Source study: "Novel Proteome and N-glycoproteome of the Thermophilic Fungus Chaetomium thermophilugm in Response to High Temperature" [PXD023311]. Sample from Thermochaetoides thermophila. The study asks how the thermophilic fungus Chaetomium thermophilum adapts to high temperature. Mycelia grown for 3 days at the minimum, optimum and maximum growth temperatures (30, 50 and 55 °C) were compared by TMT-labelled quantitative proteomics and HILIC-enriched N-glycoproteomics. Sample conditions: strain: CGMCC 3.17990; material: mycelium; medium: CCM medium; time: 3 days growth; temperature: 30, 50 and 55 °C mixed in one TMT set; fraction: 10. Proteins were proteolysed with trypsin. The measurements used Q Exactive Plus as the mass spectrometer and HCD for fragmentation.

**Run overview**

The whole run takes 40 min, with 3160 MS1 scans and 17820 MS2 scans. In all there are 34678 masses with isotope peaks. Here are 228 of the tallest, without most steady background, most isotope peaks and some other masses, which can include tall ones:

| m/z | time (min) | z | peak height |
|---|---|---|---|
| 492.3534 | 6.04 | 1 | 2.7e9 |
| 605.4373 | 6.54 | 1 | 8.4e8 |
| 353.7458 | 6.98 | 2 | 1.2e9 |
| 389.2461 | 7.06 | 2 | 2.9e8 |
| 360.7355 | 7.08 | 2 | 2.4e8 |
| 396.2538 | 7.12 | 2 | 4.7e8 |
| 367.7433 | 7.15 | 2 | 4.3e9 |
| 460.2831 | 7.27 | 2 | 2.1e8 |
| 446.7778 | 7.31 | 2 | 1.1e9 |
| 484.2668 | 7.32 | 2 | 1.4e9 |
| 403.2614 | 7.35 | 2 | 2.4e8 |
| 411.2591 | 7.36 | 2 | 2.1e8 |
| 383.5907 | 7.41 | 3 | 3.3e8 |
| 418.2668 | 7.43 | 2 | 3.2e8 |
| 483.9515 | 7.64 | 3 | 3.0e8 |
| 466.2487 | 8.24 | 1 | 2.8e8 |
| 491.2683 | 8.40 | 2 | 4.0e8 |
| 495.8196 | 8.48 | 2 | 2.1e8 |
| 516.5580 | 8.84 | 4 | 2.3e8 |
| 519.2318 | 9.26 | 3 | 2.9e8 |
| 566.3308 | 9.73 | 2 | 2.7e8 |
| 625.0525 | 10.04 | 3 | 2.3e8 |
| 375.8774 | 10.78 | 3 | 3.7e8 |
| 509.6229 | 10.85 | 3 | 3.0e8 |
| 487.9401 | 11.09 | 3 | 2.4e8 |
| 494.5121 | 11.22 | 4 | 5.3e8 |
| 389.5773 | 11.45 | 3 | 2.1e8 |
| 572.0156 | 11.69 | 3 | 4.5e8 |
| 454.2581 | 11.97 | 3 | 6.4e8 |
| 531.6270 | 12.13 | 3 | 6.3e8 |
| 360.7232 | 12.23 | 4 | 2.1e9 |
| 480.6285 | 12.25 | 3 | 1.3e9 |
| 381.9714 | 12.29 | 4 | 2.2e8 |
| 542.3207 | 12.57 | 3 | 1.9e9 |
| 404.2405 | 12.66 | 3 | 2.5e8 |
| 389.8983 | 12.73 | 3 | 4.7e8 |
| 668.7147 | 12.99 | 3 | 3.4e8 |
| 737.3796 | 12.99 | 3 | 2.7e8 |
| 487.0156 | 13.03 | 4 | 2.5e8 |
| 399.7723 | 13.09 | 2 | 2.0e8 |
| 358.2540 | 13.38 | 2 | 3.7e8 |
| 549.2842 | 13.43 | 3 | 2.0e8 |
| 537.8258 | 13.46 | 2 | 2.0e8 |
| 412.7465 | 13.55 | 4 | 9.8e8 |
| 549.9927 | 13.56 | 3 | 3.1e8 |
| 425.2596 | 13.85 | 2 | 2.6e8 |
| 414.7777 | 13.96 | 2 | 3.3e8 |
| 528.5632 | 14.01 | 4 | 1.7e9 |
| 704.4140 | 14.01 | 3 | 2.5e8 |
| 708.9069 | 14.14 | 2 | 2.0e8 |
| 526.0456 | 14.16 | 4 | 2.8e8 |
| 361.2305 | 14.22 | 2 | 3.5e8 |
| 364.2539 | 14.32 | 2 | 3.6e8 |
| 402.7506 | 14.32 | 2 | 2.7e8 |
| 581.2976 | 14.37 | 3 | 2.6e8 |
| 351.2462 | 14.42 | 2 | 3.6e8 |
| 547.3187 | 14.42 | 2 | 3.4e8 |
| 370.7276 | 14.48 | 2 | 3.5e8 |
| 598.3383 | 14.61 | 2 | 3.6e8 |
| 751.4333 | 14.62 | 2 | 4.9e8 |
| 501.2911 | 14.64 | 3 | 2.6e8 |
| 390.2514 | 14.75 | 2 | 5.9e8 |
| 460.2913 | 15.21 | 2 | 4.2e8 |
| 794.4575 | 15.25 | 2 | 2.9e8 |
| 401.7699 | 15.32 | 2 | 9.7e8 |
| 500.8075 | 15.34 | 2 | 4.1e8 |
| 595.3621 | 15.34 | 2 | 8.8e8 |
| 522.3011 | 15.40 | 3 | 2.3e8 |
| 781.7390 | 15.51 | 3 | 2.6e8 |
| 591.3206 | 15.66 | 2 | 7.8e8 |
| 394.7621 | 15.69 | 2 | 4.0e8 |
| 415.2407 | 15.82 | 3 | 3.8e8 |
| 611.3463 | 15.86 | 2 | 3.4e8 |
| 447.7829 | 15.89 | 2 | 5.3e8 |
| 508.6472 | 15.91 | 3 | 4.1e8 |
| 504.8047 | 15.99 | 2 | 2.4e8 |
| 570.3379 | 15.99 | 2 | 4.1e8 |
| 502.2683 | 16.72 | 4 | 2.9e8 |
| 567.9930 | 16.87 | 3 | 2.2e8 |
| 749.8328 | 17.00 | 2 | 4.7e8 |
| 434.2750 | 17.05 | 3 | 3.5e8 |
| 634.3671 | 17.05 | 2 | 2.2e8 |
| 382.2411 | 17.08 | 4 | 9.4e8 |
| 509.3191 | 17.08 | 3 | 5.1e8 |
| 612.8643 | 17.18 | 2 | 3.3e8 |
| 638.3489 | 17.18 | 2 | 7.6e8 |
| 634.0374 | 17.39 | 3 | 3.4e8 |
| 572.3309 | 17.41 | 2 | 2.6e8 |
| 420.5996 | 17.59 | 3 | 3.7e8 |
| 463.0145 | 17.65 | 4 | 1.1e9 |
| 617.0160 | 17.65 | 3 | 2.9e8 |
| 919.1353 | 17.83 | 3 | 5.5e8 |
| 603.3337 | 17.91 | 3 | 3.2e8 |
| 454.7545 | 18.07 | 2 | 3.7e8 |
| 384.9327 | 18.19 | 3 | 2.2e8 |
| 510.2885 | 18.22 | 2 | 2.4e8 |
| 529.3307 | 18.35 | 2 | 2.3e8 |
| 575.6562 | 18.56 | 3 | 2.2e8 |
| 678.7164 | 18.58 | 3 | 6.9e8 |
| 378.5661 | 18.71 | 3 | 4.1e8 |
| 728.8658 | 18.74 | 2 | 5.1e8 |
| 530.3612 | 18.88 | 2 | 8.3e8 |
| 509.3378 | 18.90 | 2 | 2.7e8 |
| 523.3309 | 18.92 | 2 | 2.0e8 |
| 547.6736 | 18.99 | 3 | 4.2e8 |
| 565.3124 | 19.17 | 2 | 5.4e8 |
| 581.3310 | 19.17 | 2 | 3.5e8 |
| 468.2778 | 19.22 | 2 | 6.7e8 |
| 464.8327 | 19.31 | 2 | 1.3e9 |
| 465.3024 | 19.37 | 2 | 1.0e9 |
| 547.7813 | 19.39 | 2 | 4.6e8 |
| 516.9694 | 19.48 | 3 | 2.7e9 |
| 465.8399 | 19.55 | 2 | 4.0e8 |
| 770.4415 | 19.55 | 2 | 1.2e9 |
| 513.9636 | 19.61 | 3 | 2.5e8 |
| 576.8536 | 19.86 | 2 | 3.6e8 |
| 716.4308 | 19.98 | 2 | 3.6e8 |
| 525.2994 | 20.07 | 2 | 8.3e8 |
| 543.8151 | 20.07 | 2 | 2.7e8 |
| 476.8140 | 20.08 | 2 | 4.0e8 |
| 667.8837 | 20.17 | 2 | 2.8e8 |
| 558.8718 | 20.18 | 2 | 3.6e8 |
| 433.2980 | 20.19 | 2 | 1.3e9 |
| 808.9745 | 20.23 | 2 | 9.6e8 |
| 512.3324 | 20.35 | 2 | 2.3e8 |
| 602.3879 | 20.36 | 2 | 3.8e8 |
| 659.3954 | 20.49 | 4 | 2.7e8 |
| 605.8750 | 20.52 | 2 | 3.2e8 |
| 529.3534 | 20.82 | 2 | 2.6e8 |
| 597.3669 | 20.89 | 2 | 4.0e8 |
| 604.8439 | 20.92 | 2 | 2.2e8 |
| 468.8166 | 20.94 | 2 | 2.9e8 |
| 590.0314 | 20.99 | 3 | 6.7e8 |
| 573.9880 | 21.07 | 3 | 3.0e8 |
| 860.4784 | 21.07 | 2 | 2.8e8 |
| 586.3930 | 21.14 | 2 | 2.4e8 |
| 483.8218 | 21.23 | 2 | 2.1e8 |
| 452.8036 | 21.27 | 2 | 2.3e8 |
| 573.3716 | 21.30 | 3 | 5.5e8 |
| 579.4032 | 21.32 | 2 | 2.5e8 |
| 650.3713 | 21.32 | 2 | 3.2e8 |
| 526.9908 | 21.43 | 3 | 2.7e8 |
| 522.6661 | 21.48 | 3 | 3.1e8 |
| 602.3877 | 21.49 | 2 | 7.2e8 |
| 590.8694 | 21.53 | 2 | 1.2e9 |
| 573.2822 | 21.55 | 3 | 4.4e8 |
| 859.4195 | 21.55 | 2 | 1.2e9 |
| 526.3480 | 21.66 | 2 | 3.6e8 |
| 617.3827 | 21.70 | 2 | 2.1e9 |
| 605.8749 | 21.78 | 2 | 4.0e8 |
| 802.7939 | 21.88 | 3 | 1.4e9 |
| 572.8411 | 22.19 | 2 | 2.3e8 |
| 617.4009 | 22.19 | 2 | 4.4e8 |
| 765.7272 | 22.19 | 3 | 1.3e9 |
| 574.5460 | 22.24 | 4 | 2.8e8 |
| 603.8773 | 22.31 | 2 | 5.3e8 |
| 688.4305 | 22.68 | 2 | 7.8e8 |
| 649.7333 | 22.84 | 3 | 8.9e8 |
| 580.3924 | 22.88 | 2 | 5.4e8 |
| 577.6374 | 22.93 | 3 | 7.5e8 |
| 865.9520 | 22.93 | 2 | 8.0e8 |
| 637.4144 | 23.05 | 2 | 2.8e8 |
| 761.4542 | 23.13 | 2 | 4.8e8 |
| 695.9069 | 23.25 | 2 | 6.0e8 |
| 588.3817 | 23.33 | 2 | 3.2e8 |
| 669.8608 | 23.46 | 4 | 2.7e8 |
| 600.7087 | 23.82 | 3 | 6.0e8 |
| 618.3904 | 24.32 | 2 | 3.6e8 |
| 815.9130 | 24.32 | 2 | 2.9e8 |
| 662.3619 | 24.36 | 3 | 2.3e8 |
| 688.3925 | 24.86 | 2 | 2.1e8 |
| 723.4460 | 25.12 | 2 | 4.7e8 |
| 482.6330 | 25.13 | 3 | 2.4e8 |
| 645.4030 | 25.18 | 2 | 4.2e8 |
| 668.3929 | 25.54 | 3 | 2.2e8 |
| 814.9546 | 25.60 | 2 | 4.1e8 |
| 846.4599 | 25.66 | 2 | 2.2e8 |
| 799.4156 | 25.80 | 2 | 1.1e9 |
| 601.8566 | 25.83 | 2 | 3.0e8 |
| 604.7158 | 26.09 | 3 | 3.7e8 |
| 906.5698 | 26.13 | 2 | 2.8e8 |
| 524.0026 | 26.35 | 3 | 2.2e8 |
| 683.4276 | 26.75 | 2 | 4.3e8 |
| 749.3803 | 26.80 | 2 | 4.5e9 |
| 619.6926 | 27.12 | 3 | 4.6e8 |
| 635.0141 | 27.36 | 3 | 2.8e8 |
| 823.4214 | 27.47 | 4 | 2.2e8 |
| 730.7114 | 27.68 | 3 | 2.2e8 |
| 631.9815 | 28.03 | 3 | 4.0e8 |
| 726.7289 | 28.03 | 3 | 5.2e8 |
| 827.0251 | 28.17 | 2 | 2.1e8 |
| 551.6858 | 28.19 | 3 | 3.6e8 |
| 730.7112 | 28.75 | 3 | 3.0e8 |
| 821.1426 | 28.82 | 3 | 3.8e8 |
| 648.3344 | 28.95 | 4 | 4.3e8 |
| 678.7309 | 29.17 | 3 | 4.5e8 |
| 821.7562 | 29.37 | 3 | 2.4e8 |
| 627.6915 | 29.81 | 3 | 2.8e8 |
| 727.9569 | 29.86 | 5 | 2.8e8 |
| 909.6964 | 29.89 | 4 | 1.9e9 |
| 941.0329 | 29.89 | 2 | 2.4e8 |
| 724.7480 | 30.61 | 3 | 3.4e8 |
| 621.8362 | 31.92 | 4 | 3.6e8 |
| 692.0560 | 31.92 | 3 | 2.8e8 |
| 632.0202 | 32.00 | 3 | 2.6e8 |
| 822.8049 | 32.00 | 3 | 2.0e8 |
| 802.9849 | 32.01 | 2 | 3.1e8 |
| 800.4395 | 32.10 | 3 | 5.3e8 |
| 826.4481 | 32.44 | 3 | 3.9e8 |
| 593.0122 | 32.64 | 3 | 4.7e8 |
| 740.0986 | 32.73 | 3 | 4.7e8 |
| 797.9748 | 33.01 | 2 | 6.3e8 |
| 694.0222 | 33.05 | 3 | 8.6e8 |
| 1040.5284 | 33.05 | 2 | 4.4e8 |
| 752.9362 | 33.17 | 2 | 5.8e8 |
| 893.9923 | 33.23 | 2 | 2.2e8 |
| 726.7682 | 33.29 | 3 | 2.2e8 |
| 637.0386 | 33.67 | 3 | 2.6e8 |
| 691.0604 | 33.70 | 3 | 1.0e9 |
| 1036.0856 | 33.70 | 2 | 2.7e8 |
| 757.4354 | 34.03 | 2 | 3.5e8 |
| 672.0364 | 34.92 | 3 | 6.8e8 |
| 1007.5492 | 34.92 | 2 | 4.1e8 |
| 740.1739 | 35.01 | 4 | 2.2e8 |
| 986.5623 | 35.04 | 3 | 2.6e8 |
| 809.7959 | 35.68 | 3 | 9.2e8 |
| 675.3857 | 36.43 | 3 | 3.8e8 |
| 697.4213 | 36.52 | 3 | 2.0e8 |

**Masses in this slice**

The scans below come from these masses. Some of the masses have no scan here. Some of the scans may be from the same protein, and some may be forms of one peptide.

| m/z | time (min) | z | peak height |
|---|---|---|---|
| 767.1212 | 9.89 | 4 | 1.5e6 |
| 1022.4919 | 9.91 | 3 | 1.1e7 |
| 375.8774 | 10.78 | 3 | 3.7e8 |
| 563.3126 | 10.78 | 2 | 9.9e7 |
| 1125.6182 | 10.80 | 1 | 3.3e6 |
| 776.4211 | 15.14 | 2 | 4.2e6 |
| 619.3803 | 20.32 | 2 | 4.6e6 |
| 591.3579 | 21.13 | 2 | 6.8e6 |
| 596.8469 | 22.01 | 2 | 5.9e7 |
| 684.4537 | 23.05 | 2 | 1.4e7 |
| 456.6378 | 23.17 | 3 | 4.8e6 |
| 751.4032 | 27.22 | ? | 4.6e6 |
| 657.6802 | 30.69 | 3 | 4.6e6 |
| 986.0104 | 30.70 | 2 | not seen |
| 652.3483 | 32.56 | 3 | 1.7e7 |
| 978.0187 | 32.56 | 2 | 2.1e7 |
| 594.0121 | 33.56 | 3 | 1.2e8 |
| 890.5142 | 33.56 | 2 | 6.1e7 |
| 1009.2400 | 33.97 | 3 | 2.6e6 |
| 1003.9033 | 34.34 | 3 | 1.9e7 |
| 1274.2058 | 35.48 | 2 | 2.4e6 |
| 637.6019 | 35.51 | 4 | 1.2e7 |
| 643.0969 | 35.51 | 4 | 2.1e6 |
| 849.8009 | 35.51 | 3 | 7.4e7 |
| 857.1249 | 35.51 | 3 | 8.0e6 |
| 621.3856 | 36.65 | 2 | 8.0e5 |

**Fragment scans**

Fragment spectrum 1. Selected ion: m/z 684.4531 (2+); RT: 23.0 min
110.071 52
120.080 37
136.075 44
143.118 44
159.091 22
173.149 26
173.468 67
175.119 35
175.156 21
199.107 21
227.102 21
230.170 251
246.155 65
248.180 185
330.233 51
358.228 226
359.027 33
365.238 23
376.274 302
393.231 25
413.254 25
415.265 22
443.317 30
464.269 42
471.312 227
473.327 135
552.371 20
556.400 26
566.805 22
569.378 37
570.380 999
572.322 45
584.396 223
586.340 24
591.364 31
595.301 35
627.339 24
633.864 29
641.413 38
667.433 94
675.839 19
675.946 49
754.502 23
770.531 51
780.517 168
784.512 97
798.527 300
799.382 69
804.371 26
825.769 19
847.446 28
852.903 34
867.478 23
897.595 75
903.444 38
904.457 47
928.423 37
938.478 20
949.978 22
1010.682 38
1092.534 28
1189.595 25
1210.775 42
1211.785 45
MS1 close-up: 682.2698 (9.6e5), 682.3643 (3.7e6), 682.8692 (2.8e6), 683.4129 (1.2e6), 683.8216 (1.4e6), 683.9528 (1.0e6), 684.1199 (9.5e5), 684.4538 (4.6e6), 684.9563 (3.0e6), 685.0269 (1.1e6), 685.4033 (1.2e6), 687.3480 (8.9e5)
Peaks accounted for: 230.17 = whole tag; 330.23 = a1; 358.23 = b1; 376.27 = y1; 443.32 = a2; 471.31 = b2; 473.33 = y2; 552.37 = y3-H2O; 556.40 = a3; 570.38 = y3; 584.40 = b3; 667.43 = b4-H2O; 675.95 = parent-NH3++; 770.53 = a5; 780.52 = b5-H2O; 784.51 = y5; 798.53 = b5; 897.60 = y6; 1010.68 = y7
Ranking:
  (+229.16)-QLITIPPK(+229.16) (firm, 99%)

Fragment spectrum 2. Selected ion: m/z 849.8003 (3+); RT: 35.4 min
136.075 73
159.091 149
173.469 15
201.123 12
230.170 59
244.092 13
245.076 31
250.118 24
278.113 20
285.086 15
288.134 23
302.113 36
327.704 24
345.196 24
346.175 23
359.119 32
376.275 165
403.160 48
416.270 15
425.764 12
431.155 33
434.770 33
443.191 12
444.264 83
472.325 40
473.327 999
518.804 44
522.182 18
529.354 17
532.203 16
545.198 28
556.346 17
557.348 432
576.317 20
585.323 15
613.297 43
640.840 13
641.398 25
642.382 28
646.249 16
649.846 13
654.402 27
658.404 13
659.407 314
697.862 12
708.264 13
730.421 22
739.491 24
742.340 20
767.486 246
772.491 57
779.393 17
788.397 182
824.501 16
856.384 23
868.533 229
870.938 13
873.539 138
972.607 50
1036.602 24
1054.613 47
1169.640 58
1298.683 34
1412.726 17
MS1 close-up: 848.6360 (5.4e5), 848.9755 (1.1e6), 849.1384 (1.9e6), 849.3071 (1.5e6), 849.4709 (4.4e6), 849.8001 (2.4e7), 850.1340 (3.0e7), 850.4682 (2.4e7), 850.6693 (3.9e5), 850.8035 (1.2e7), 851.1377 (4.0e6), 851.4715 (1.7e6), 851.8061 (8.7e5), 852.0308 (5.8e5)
Peaks accounted for: 136.08 = Y immonium; 159.09 = W immonium; 201.12 = int. VT; 230.17 = whole tag; 244.09 = int. EN; 245.08 = int. DE; 250.12 = int. NY-CO; 278.11 = int. NY; 288.13 = int. TW; 302.11 = int. WD; 345.20 = b1; 359.12 = int. DEN; 376.28 = y1; 403.16 = int. TWD; 416.27 = a2; 431.16 = int. WDE; 444.26 = b2; 473.33 = y2; 522.18 = int. DENY; 529.35 = a3; 532.20 = int. TWDE; 545.20 = int. WDEN; 557.35 = b3; 613.30 = int. PLTWD; 641.40 = y3-H2O; 642.38 = y3-NH3; 654.40 = b4; 659.41 = y3; 739.49 = a5; 742.34 = int. PLTWDE; 767.49 = b5; 772.49 = y4; 868.53 = b6; 873.54 = y5; 972.61 = y6; 1036.60 = b7-H2O; 1054.61 = b7; 1169.64 = b8; 1298.68 = b9; 1412.73 = b10
Ranking:
  (+229.16)-DVLPLTWDENYVTLWPK(+229.16) (firm, 99%)

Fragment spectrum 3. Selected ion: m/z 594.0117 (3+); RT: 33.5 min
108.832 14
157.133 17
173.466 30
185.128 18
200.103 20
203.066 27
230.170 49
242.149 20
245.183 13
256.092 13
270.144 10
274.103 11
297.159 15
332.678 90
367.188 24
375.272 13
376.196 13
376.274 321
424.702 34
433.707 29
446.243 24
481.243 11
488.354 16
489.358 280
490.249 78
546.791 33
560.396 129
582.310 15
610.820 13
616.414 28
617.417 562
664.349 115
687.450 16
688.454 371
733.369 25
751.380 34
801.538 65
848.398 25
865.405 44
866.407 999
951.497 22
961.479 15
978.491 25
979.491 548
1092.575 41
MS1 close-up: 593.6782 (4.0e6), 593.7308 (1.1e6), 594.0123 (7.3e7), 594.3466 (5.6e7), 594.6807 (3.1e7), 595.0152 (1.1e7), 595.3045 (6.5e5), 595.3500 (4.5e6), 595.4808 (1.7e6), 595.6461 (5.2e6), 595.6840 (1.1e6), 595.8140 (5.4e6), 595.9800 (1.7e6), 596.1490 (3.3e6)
Peaks accounted for: 157.13 = int. LA-CO; 185.13 = int. LA; 200.10 = int. AGA; 203.07 = int. SD; 230.17 = whole tag; 242.15 = int. LAG; 245.18 = y2++; 256.09 = int. ASD-H2O; 274.10 = int. ASD; 376.27 = y1; 446.24 = b2; 489.36 = y2; 560.40 = y3; 617.42 = y4; 664.35 = b4; 688.45 = y5; 733.37 = b5-H2O; 751.38 = b5; 801.54 = y6; 848.40 = b6-H2O; 866.41 = b6; 951.50 = a7; 961.48 = b7-H2O; 979.49 = b7; 1092.58 = b8
Ranking:
  (+229.16)-DTFASDLLAGALK(+229.16) (firm, 99%)

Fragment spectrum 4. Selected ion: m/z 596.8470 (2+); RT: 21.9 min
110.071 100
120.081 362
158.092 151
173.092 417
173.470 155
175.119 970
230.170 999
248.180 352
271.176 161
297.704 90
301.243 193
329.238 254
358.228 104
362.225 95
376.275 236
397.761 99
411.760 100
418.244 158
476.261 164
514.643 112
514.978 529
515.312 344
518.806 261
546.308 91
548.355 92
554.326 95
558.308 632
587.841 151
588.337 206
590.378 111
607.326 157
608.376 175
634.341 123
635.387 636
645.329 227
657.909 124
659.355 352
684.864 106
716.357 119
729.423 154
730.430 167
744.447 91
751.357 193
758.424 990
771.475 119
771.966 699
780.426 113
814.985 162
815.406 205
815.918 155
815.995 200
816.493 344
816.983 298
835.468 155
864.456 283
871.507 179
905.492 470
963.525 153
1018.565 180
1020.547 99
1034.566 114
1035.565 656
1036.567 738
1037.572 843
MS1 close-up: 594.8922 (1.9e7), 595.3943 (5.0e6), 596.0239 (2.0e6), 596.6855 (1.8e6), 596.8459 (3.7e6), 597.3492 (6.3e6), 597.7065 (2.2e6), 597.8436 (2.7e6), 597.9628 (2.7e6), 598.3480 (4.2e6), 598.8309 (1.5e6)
Peaks accounted for: 120.08 = F immonium; 158.09 = y1-NH3; 175.12 = y1; 230.17 = whole tag; 271.18 = y2-NH3; 301.24 = a1; 329.24 = b1; 418.24 = y3-NH3; 558.31 = b3; 587.84 = parent-H2O++; 588.34 = parent-NH3++; 635.39 = y5; 659.36 = b4; 730.43 = a5; 758.42 = b5; 864.46 = y7; 905.49 = b6
Ranking:
  (+229.16)-VNDTVFLR (firm, 99%)

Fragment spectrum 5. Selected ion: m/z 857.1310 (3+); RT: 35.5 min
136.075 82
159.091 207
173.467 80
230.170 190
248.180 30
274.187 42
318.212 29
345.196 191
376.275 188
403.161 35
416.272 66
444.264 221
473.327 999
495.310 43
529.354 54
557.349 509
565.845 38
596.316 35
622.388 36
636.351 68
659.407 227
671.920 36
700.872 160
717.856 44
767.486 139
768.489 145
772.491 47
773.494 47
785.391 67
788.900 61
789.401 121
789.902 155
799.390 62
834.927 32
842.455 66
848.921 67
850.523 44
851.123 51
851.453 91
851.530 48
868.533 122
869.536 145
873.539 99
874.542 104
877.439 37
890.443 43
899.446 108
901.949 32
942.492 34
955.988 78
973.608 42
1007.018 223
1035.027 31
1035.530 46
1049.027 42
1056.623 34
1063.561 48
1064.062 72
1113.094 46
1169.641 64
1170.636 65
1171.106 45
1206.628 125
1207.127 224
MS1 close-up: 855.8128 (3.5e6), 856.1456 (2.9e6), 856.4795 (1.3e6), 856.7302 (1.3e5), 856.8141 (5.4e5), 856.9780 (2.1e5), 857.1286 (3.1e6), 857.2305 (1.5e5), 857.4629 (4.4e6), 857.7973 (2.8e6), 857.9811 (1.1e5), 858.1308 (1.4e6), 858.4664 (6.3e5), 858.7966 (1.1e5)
Against scan 2, this peptide measures about 21.99 Da heavier. Shared peaks include scan 2's b5, b6, b8, y1, y2, y3, y4 and y5.
Peaks accounted for: 136.08 = Y immonium; 159.09 = W immonium; 230.17 = whole tag; 345.20 = b1; 376.28 = y1; 403.16 = int. TWD; 416.27 = a2; 444.26 = b2; 473.33 = y2; 529.35 = a3; 557.35 = b3; 659.41 = y3; 700.87 = y9++; 767.49 = b5; 772.49 = y4; 773.49 = y4 13C; 850.52 = b6-H2O; 851.12 = parent-H2O+++; 851.45 = parent-NH3+++; 868.53 = b6; 873.54 = y5; 874.54 = y5 13C; 901.95 = y12++; 1007.02 = y14++; 1063.56 = y15++; 1064.06 = y15++ 13C; 1113.09 = y16++; 1169.64 = b8; 1170.64 = b8 13C
Ranking:
  (+229.16)-DVLPLTWDENYVTLWPK(+229.16) with a sodium ion in place of a proton (+21.982 Da); the site is not settled (good, 90%)

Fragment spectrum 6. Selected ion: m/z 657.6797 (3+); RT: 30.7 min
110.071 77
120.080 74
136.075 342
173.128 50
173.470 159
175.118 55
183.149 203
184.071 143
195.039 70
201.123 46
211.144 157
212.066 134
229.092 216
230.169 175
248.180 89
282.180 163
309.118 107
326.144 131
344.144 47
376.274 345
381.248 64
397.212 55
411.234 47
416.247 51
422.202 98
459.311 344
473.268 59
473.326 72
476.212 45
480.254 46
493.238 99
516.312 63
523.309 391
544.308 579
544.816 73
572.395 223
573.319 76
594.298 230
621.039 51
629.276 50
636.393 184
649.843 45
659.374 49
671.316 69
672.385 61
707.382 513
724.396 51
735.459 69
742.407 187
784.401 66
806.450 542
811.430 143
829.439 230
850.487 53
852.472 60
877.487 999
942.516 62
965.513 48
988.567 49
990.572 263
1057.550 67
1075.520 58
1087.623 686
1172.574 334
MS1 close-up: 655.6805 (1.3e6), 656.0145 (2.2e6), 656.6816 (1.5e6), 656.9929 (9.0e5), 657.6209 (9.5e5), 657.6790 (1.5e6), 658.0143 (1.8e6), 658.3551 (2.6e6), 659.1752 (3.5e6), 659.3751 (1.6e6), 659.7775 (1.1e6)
Peaks accounted for: 136.08 = Y immonium; 230.17 = whole tag; 344.14 = int. LDD; 376.27 = y1; 416.25 = b1; 459.31 = y2-CH4SO; 473.27 = b2; 516.31 = a3; 523.31 = y2; 544.31 = b3; 572.40 = y3-CH4SO; 629.28 = int. PTSLDD; 636.39 = y3; 724.40 = b5-H2O; 735.46 = y4-CH4SO; 742.41 = b5; 811.43 = b6-H2O; 829.44 = b6; 850.49 = y5-CH4SO; 942.52 = b7; 965.51 = y6-CH4SO; 1057.55 = b8; 1172.57 = b9
Ranking:
  (+229.16)-WGAPTSLDDYLM(+15.99)K(+229.16) (firm, 99%)

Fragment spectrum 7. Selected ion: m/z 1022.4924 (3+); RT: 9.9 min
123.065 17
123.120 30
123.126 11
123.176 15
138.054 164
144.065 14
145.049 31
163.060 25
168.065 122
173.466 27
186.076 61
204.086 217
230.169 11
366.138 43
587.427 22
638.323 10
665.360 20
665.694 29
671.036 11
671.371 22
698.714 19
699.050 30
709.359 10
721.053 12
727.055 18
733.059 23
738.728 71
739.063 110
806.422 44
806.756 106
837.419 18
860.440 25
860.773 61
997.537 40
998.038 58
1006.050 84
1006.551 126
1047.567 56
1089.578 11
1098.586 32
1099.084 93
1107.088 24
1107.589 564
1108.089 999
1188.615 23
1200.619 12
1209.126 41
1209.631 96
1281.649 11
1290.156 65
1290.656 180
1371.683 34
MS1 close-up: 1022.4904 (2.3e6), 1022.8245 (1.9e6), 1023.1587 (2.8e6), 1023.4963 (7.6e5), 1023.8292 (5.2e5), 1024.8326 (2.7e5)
Peaks accounted for: 138.05 = HexNAc fragment; 144.07 = HexNAc fragment; 168.07 = HexNAc-2H2O; 186.08 = HexNAc-H2O; 204.09 = HexNAc; 230.17 = whole tag; 366.14 = HexHexNAc; 587.43 = b1; 638.32 = y6; 671.04 = Y0+++; 671.37 = Y0+++ 13C; 709.36 = y7; 738.73 = Y1+++; 739.06 = Y1+++ 13C; 806.42 = Y2+++; 806.76 = Y2+++ 13C; 837.42 = y8; 860.44 = Y3+++; 860.77 = Y3+++ 13C; 1006.05 = Y0++; 1006.55 = Y0++ 13C; 1107.59 = Y1++; 1108.09 = Y1++ 13C; 1209.13 = Y2++; 1209.63 = Y2++ 13C; 1290.16 = Y3++; 1290.66 = Y3++ 13C
Ranking:
  (+229.16)-K(+229.16)VAN(+1054.37)SSEQAGSYVGR (good, 90%)

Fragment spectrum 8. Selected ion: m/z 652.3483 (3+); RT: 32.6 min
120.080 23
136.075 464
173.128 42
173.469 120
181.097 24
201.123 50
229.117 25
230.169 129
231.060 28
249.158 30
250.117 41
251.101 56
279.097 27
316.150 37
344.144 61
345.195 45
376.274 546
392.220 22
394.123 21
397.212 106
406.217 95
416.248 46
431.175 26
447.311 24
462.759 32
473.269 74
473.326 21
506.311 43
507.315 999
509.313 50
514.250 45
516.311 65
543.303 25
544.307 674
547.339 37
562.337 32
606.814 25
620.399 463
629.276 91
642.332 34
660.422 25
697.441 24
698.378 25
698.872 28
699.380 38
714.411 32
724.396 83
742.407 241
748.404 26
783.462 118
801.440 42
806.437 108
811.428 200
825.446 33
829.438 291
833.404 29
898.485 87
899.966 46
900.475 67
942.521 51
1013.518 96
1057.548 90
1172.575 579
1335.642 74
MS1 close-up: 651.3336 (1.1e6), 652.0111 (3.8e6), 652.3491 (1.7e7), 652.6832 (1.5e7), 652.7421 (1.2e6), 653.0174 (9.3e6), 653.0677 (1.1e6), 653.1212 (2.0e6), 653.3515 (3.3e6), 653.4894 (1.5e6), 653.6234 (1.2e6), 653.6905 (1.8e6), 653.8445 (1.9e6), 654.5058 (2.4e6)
Relative to scan 6, the neutral mass is about 15.99 Da lighter. Recurring here: that scan's b2, b3, b5, b6, b7, b8, b9 and y1. Moved by the same mass: that scan's y2 to 507.32, y3 to 620.40.
Peaks accounted for: 136.08 = Y immonium; 173.13 = int. SL-CO; 201.12 = int. SL; 229.12 = int. LD; 230.17 = whole tag; 231.06 = int. DD; 251.10 = int. DY-CO; 279.10 = int. DY; 316.15 = int. SLD; 344.14 = int. LDD; 376.27 = y1; 394.12 = int. DDY; 416.25 = b1; 431.18 = int. SLDD; 473.27 = b2; 507.32 = y2; 514.25 = int. PTSLD; 516.31 = a3; 544.31 = b3; 620.40 = y3; 629.28 = int. PTSLDD; 714.41 = a5; 724.40 = b5-H2O; 742.41 = b5; 783.46 = y4; 801.44 = a6; 811.43 = b6-H2O; 829.44 = b6; 898.49 = y5; 942.52 = b7; 1013.52 = y6; 1057.55 = b8; 1172.58 = b9; 1335.64 = b10
Ranking:
  (+229.16)-WGAPTSLDDYLMK(+229.16) (firm, 99%)

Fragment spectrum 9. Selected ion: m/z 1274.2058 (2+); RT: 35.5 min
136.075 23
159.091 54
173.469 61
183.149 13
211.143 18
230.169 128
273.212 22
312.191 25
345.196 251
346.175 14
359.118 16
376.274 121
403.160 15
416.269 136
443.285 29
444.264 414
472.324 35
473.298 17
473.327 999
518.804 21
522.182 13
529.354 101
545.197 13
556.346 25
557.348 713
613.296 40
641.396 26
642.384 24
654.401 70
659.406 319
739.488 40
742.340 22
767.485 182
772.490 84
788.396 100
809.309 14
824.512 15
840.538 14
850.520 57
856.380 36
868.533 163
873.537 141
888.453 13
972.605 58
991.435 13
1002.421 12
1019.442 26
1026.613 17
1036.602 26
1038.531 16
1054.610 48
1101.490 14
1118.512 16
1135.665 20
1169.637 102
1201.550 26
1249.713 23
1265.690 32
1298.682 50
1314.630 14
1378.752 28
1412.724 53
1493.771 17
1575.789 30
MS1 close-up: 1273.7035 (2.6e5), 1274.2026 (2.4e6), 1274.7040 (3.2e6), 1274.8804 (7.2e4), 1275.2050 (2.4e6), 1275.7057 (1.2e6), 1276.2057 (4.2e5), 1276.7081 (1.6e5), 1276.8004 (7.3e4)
The same neutral mass as scan 2, in a different charge state and at about the same time. Shared peaks include that scan's b9, b10, y1, y2, y3, y4, y5 and y6.
Peaks accounted for: 136.08 = Y immonium; 159.09 = W immonium; 183.15 = int. LP-CO; 211.14 = int. LP; 230.17 = whole tag; 312.19 = int. PLT; 345.20 = b1; 359.12 = int. DEN; 376.27 = y1; 403.16 = int. TWD; 416.27 = a2; 444.26 = b2; 473.33 = y2; 522.18 = int. DENY; 529.35 = a3; 545.20 = int. WDEN; 557.35 = b3; 613.30 = int. PLTWD; 641.40 = y3-H2O; 642.38 = y3-NH3; 654.40 = b4; 659.41 = y3; 739.49 = a5; 742.34 = int. PLTWDE; 767.49 = b5; 772.49 = y4; 840.54 = a6; 850.52 = b6-H2O; 868.53 = b6; 873.54 = y5; 972.61 = y6; 1026.61 = a7; 1036.60 = b7-H2O; 1054.61 = b7; 1135.67 = y7; 1169.64 = b8; 1249.71 = y8; 1265.69 = parent-NH3++; 1298.68 = b9; 1378.75 = y9; 1412.72 = b10; 1493.77 = y10; 1575.79 = b11
Ranking:
  (+229.16)-DVLPLTWDENYVTLWPK(+229.16) (good, 90%)

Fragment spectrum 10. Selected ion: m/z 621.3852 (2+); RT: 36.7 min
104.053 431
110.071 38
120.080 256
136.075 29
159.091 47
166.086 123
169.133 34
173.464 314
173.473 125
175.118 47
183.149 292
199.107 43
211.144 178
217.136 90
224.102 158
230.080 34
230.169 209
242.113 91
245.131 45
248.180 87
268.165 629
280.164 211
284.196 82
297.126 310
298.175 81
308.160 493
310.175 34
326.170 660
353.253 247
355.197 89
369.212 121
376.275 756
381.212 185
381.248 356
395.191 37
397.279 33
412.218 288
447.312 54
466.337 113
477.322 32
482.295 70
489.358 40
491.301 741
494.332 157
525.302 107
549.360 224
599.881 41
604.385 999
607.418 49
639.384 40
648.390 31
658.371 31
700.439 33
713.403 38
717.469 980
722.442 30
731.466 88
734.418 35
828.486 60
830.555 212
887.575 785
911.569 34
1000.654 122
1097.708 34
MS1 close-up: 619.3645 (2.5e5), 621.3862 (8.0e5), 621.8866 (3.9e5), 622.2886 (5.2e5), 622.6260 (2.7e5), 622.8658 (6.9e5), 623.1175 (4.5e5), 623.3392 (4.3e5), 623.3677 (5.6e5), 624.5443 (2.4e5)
Peaks accounted for: nothing assigned
Ranking: unknown

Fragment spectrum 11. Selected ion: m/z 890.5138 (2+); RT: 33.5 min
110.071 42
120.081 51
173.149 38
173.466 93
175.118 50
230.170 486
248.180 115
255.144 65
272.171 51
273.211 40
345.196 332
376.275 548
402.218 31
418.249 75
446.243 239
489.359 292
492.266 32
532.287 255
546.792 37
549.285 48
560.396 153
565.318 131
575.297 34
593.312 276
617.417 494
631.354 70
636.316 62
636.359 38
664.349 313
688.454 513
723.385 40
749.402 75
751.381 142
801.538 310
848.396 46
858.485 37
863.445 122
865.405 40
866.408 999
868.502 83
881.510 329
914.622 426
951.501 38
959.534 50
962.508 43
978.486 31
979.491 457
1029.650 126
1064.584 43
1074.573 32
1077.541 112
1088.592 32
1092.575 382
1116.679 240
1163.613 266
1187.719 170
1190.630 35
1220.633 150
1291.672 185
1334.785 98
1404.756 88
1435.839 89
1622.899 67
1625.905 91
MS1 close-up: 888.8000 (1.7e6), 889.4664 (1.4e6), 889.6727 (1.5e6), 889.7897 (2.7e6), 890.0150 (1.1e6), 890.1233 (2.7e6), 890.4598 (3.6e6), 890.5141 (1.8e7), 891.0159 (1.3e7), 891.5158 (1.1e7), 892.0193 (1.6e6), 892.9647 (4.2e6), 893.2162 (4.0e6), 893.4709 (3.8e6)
The same neutral mass as scan 3, at another charge and at about the same time. The peaks in common include that scan's b7, b8, y1, y2, y3, y4, y5 and y6.
Peaks accounted for: 120.08 = F immonium; 230.17 = whole tag; 345.20 = b1; 376.28 = y1; 418.25 = a2; 446.24 = b2; 489.36 = y2; 560.40 = y3; 565.32 = a3; 575.30 = b3-H2O; 593.31 = b3; 617.42 = y4; 664.35 = b4; 688.45 = y5; 723.39 = a5; 751.38 = b5; 801.54 = y6; 848.40 = b6-H2O; 866.41 = b6; 881.51 = parent-H2O++; 914.62 = y7; 951.50 = a7; 979.49 = b7; 1029.65 = y8; 1064.58 = a8; 1074.57 = b8-H2O; 1092.58 = b8; 1116.68 = y9; 1163.61 = b9; 1187.72 = y10; 1220.63 = b10; 1291.67 = b11; 1334.79 = y11; 1404.76 = b12; 1435.84 = y12
Ranking:
  (+229.16)-DTFASDLLAGALK(+229.16) (firm, 99%)

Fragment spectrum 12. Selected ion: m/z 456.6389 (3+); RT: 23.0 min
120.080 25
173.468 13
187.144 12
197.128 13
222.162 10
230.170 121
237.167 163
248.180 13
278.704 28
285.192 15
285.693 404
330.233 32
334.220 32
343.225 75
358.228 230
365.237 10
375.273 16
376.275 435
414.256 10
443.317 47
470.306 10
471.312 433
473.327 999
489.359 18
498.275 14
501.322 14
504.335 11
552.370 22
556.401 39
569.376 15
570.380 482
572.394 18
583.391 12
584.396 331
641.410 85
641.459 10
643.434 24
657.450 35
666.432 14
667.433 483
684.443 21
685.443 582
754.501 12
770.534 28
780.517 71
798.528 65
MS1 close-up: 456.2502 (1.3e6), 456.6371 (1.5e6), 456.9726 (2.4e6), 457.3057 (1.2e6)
Same neutral mass as scan 1, at another charge and at about the same time. Recurring here: that scan's b1, b2, b3, b5, y1, y2 and y3.
Peaks accounted for: 230.17 = whole tag; 237.17 = y2++; 285.69 = y3++; 330.23 = a1; 358.23 = b1; 376.28 = y1; 443.32 = a2; 471.31 = b2; 473.33 = y2; 552.37 = y3-H2O; 556.40 = a3; 570.38 = y3; 584.40 = b3; 657.45 = a4; 666.43 = y4-NH3; 667.43 = b4-H2O; 685.44 = b4; 770.53 = a5; 780.52 = b5-H2O; 798.53 = b5
Ranking:
  (+229.16)-QLITIPPK(+229.16) (firm, 99%)

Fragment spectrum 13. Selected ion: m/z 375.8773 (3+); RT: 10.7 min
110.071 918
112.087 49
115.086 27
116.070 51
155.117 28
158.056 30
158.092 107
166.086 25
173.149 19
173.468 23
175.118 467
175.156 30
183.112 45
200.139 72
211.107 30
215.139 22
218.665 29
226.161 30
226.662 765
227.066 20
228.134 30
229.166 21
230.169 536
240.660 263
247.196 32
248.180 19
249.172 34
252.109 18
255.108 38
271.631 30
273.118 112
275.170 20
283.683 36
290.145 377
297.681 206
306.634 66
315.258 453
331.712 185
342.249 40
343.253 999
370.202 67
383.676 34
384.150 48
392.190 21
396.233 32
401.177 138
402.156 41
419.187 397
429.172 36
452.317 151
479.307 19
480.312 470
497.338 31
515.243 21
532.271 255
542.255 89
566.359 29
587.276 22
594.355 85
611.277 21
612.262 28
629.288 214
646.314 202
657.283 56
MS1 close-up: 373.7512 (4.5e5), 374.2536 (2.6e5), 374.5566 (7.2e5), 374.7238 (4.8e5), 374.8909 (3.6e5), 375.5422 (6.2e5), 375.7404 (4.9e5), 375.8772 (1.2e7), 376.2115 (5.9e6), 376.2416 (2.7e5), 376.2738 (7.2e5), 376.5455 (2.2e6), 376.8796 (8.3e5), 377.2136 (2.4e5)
Peaks accounted for: 110.07 = H immonium; 112.09 = R-NH3 immonium; 158.09 = y1-NH3; 175.12 = y1; 200.14 = int. NL-CO; 228.13 = int. NL; 230.17 = whole tag; 240.66 = b2++; 252.11 = int. HN; 273.12 = y2-NH3; 290.15 = y2; 297.68 = b3++; 315.26 = a1; 343.25 = b1; 370.20 = parent-NH3+++; 383.68 = y6-NH3++; 392.19 = y6++; 401.18 = y3-H2O; 402.16 = y3-NH3; 419.19 = y3; 452.32 = a2; 480.31 = b2; 515.24 = y4-NH3; 532.27 = y4; 566.36 = a3; 594.36 = b3; 629.29 = y5-NH3; 646.31 = y5
Ranking:
  (+229.16)-LHNLEDR (firm, 99%)

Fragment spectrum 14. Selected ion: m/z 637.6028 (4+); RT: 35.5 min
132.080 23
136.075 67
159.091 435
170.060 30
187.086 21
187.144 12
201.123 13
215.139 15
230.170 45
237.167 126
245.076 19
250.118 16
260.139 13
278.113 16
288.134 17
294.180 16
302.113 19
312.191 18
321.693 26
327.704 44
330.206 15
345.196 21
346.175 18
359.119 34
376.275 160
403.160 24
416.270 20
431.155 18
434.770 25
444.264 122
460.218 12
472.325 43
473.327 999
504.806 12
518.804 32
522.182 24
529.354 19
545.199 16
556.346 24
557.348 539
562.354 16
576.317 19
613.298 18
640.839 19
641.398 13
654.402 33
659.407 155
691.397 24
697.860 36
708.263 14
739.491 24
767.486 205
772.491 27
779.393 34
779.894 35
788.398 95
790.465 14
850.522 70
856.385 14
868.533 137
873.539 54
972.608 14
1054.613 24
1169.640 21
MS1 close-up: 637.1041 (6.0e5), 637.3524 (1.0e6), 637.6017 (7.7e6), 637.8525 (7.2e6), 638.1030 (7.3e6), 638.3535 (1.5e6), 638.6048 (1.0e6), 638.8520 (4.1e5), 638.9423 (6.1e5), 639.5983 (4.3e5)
Same neutral mass as scan 2, at another charge and at about the same time. Recurring here: scan 2's b7, b8, y1, y2, y3, y4, y5 and y6.
Peaks accounted for: 136.08 = Y immonium; 159.09 = W immonium; 187.14 = int. LT-CO; 201.12 = int. VT; 215.14 = int. LT; 230.17 = whole tag; 237.17 = y2++; 245.08 = int. DE; 250.12 = int. NY-CO; 260.14 = int. TW-CO; 278.11 = int. NY; 288.13 = int. TW; 294.18 = int. PLT-H2O; 302.11 = int. WD; 312.19 = int. PLT; 321.69 = y3-NH3++; 330.21 = y3++; 345.20 = b1; 359.12 = int. DEN; 376.28 = y1; 403.16 = int. TWD; 416.27 = a2; 431.16 = int. WDE; 444.26 = b2; 473.33 = y2; 522.18 = int. DENY; 529.35 = a3; 545.20 = int. WDEN; 557.35 = b3; 613.30 = int. PLTWD; 641.40 = y3-H2O; 654.40 = b4; 659.41 = y3; 739.49 = a5; 767.49 = b5; 772.49 = y4; 850.52 = b6-H2O; 868.53 = b6; 873.54 = y5; 972.61 = y6; 1054.61 = b7; 1169.64 = b8
Ranking:
  (+229.16)-DVLPLTWDENYVTLWPK(+229.16) (firm, 99%)

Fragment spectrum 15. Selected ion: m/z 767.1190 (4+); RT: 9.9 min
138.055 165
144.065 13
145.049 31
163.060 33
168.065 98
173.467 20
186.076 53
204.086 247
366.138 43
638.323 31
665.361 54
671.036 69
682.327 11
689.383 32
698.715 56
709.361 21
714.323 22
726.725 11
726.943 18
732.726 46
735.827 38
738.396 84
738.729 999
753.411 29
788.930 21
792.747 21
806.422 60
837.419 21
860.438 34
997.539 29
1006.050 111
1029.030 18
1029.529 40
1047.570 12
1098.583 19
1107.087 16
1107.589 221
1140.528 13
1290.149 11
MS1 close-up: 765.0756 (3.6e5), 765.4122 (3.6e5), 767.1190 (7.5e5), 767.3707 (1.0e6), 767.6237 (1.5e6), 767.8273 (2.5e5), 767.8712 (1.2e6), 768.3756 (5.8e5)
Peaks accounted for: 138.06 = HexNAc fragment; 144.07 = HexNAc fragment; 168.07 = HexNAc-2H2O; 186.08 = HexNAc-H2O; 204.09 = HexNAc; 366.14 = HexHexNAc; 638.32 = y6; 671.04 = Y0+++; 709.36 = y7; 738.73 = Y1+++; 806.42 = Y2+++; 837.42 = y8; 860.44 = Y3+++; 1006.05 = Y0++; 1107.59 = Y1++; 1140.53 = y11; 1290.15 = Y3++
Ranking:
  (+229.16)-K(+229.16)VAN(+1054.37)SSEQAGSYVGR (good, 90%)

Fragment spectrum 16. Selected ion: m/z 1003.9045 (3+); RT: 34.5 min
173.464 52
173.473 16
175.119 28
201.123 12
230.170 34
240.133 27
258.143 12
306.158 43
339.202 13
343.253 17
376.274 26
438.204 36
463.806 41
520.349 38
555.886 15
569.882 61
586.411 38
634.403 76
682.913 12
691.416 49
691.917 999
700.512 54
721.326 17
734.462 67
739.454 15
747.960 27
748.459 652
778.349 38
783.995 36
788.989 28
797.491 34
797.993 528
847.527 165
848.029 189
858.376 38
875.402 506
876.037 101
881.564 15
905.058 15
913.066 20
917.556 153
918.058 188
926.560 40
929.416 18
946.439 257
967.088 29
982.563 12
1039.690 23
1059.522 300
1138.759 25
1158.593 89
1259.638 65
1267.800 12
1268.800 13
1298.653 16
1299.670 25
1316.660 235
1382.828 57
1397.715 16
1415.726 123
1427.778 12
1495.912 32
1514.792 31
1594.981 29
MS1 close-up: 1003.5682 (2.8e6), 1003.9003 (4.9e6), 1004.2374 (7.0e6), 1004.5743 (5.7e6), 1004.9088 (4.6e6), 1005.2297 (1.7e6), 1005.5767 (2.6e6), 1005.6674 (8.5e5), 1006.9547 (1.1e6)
Peaks accounted for: 175.12 = y1; 201.12 = int. TV; 230.17 = whole tag; 240.13 = int. VGT-H2O; 258.14 = int. VGT; 306.16 = y2; 339.20 = int. LAPG; 343.25 = b1; 438.20 = y9++; 463.81 = b4++; 520.35 = b5++; 569.88 = b6++; 634.40 = b7++; 682.91 = b8-H2O++; 691.92 = b8++; 700.51 = b2; 721.33 = y7; 739.45 = b9-H2O++; 748.46 = b9++; 778.35 = y8; 788.99 = b10-H2O++; 797.99 = b10++; 847.53 = b11++; 848.03 = b11++ 13C; 858.38 = y9-NH3; 875.40 = y9; 876.04 = b12++; 917.56 = b13-H2O++; 918.06 = b13-H2O++ 13C; 926.56 = b13++; 929.42 = y10-NH3; 946.44 = y10; 967.09 = b14-H2O++; 1039.69 = b5; 1059.52 = y11; 1138.76 = b6; 1158.59 = y12; 1259.64 = y13; 1267.80 = b7; 1268.80 = b7 13C; 1298.65 = y14-H2O; 1316.66 = y14; 1382.83 = b8; 1397.72 = y15-H2O; 1415.73 = y15; 1495.91 = b9; 1514.79 = y16; 1594.98 = b10
Ranking:
  (+229.16)-IK(+229.16)PELVEDIVVGTVLAPGGGATEMR (firm, 99%)

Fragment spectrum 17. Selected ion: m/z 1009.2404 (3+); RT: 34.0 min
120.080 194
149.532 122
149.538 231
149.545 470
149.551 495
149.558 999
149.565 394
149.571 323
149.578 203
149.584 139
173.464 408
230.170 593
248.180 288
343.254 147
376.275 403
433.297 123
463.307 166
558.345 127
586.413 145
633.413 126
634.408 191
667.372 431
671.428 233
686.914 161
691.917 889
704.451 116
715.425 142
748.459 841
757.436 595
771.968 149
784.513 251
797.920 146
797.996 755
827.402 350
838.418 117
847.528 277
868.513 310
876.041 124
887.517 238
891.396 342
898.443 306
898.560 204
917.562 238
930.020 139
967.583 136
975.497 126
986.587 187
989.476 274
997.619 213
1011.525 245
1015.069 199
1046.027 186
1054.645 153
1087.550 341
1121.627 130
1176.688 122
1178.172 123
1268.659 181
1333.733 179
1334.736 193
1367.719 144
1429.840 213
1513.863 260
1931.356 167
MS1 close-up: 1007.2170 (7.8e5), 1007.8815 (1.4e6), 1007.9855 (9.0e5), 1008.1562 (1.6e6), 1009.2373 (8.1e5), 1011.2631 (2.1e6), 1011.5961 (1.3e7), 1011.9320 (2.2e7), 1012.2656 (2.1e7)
Relative to scan 16, the neutral mass is about 16.01 Da heavier. Recurring here: scan 16's b1, b7++, b8++, b9++, b10++, b11++ and b12++. Moved by the same mass: that scan's y9 to 891.40.
Peaks accounted for: 230.17 = whole tag; 343.25 = b1; 634.41 = b7++; 691.92 = b8++; 748.46 = b9++; 798.00 = b10++; 827.40 = y9-CH4SO; 847.53 = b11++; 876.04 = b12++; 891.40 = y9; 898.44 = y10-CH4SO; 917.56 = b13-H2O++; 967.58 = b14-NH3++; 1011.53 = y11-CH4SO; 1268.66 = y14-CH4SO; 1367.72 = y15-CH4SO
Ranking:
  (+229.16)-IK(+229.16)PELVEDIVVGTVLAPGGGATEM(+15.99)R (good, 90%)

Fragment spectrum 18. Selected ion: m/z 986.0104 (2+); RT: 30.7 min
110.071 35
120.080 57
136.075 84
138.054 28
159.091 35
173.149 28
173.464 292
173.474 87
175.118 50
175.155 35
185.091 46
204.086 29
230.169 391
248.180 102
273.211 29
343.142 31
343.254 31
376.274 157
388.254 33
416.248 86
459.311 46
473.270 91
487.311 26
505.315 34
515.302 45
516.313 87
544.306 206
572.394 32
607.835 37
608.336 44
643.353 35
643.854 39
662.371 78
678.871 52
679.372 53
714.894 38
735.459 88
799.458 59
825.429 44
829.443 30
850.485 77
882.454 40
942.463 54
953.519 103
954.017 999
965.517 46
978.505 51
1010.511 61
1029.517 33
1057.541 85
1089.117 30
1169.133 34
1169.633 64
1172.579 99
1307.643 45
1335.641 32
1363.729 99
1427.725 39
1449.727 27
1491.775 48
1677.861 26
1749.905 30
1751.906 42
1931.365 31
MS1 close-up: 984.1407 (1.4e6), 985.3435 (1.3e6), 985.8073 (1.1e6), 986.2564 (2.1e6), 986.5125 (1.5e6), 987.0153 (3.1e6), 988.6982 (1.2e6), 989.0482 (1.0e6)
The same neutral mass as scan 6, in a different charge state and at about the same time. Recurring here: scan 6's b1, b2, b3, b6, b8, b9 and y1.
Peaks accounted for: 136.08 = Y immonium; 159.09 = W immonium; 230.17 = whole tag; 376.27 = y1; 388.25 = a1; 416.25 = b1; 459.31 = y2-CH4SO; 473.27 = b2; 516.31 = a3; 544.31 = b3; 572.39 = y3-CH4SO; 735.46 = y4-CH4SO; 799.46 = y4; 829.44 = b6; 850.49 = y5-CH4SO; 954.02 = parent-CH4SO++; 965.52 = y6-CH4SO; 1029.52 = y6; 1057.54 = b8; 1172.58 = b9; 1307.64 = a10; 1335.64 = b10; 1363.73 = y10-CH4SO; 1427.73 = y10; 1491.78 = y12-CH4SO
Ranking:
  (+229.16)-WGAPTSLDDYLM(+15.99)K(+229.16) (good, 90%)

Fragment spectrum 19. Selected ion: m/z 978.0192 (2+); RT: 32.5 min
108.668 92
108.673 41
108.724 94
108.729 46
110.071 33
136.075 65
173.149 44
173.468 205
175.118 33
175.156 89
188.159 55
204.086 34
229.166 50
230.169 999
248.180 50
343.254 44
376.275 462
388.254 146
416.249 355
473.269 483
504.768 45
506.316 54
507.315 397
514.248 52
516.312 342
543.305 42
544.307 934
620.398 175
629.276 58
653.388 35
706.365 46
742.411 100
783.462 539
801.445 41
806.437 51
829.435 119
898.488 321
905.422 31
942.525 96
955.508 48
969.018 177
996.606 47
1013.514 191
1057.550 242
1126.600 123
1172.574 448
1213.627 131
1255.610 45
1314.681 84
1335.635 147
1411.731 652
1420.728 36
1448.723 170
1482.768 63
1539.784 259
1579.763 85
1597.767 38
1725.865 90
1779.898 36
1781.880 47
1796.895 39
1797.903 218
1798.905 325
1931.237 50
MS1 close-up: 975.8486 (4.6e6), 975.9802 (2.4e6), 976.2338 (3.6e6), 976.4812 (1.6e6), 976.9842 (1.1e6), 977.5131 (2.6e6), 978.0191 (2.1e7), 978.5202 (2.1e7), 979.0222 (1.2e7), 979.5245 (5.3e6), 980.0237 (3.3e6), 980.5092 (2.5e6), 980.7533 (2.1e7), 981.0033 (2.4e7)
Same neutral mass as scan 8, in a different charge state and at about the same time. The peaks in common include scan 8's b9, b10, y1, y2, y3, y4, y5 and y6.
Peaks accounted for: 136.08 = Y immonium; 230.17 = whole tag; 376.28 = y1; 388.25 = a1; 416.25 = b1; 473.27 = b2; 507.32 = y2; 514.25 = int. PTSLD; 516.31 = a3; 544.31 = b3; 620.40 = y3; 629.28 = int. PTSLDD; 706.37 = y10++; 742.41 = b5; 783.46 = y4; 801.45 = a6; 829.44 = b6; 898.49 = y5; 942.53 = b7; 969.02 = parent-H2O++; 1013.51 = y6; 1057.55 = b8; 1126.60 = y7; 1172.57 = b9; 1213.63 = y8; 1314.68 = y9; 1335.64 = b10; 1411.73 = y10; 1420.73 = a11; 1448.72 = b11; 1482.77 = y11; 1539.78 = y12; 1579.76 = b12
Ranking:
  (+229.16)-WGAPTSLDDYLMK(+229.16) (firm, 99%)

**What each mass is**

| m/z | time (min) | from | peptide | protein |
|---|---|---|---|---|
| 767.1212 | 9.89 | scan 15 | (+229.16)-K(+229.16)VAN(+1054.37)SSEQAGSYVGR | Hydrolase-like protein (G0SB94) |
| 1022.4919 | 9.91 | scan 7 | (+229.16)-K(+229.16)VAN(+1054.37)SSEQAGSYVGR | Hydrolase-like protein (G0SB94) |
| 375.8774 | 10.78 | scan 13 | (+229.16)-LHNLEDR | Hydrolase-like protein (G0SB94) |
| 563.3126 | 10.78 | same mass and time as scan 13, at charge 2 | (+229.16)-LHNLEDR | Hydrolase-like protein (G0SB94) |
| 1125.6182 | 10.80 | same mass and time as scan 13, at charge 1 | (+229.16)-LHNLEDR | Hydrolase-like protein (G0SB94) |
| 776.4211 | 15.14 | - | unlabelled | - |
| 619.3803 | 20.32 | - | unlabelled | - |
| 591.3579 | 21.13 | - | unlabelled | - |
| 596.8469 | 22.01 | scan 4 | (+229.16)-VNDTVFLR | Hydrolase-like protein (G0SB94) |
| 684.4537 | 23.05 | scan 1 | (+229.16)-QLITIPPK(+229.16) | Hydrolase-like protein (G0SB94) |
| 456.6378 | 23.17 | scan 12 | (+229.16)-QLITIPPK(+229.16) | Hydrolase-like protein (G0SB94) |
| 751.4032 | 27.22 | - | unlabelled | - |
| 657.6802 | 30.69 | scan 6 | (+229.16)-WGAPTSLDDYLM(+15.99)K(+229.16) | Hydrolase-like protein (G0SB94) |
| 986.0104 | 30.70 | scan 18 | (+229.16)-WGAPTSLDDYLM(+15.99)K(+229.16) | Hydrolase-like protein (G0SB94) |
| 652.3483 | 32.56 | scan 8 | (+229.16)-WGAPTSLDDYLMK(+229.16) | Hydrolase-like protein (G0SB94) |
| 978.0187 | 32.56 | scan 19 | (+229.16)-WGAPTSLDDYLMK(+229.16) | Hydrolase-like protein (G0SB94) |
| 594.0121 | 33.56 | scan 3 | (+229.16)-DTFASDLLAGALK(+229.16) | acetyl-CoA C-acyltransferase (G0SAJ1) |
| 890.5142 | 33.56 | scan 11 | (+229.16)-DTFASDLLAGALK(+229.16) | acetyl-CoA C-acyltransferase (G0SAJ1) |
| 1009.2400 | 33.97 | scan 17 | (+229.16)-IK(+229.16)PELVEDIVVGTVLAPGGGATEM(+15.99)R | acetyl-CoA C-acyltransferase (G0SAJ1) |
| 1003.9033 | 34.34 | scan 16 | (+229.16)-IK(+229.16)PELVEDIVVGTVLAPGGGATEMR | acetyl-CoA C-acyltransferase (G0SAJ1) |
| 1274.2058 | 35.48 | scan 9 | (+229.16)-DVLPLTWDENYVTLWPK(+229.16) | Hydrolase-like protein (G0SB94) |
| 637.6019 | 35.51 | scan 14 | (+229.16)-DVLPLTWDENYVTLWPK(+229.16) | Hydrolase-like protein (G0SB94) |
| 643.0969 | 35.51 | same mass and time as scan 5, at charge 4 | (+229.16)-DVLPLTWDENYVTLWPK(+229.16) and a sodium ion in place of a proton (+21.982 Da), position not fixed by the fragments | Hydrolase-like protein (G0SB94) |
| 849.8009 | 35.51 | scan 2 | (+229.16)-DVLPLTWDENYVTLWPK(+229.16) | Hydrolase-like protein (G0SB94) |
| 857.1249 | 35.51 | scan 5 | (+229.16)-DVLPLTWDENYVTLWPK(+229.16) + a sodium ion in place of a proton (+21.982 Da) (site open) | Hydrolase-like protein (G0SB94) |
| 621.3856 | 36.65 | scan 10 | unlabelled | - |

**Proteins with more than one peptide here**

- Scans 1, 2, 4, 5, 6, 7, 8, 9, 12, 13, 14, 15, 18 and 19: 6 peptides of Hydrolase-like protein (CTHT_0049390, G0SB94, Chaetomium thermophilum). These scans cover residues 140-154, 238-244, 267-274, 593-605, 747-754 and 845-861 of its 897 residues.
- Scans 3, 11, 16 and 17: 2 peptides of acetyl-CoA C-acyltransferase (CTHT_0042470, G0SAJ1, Chaetomium thermophilum). These scans cover residues 54-66 and 74-98 of its 419 residues.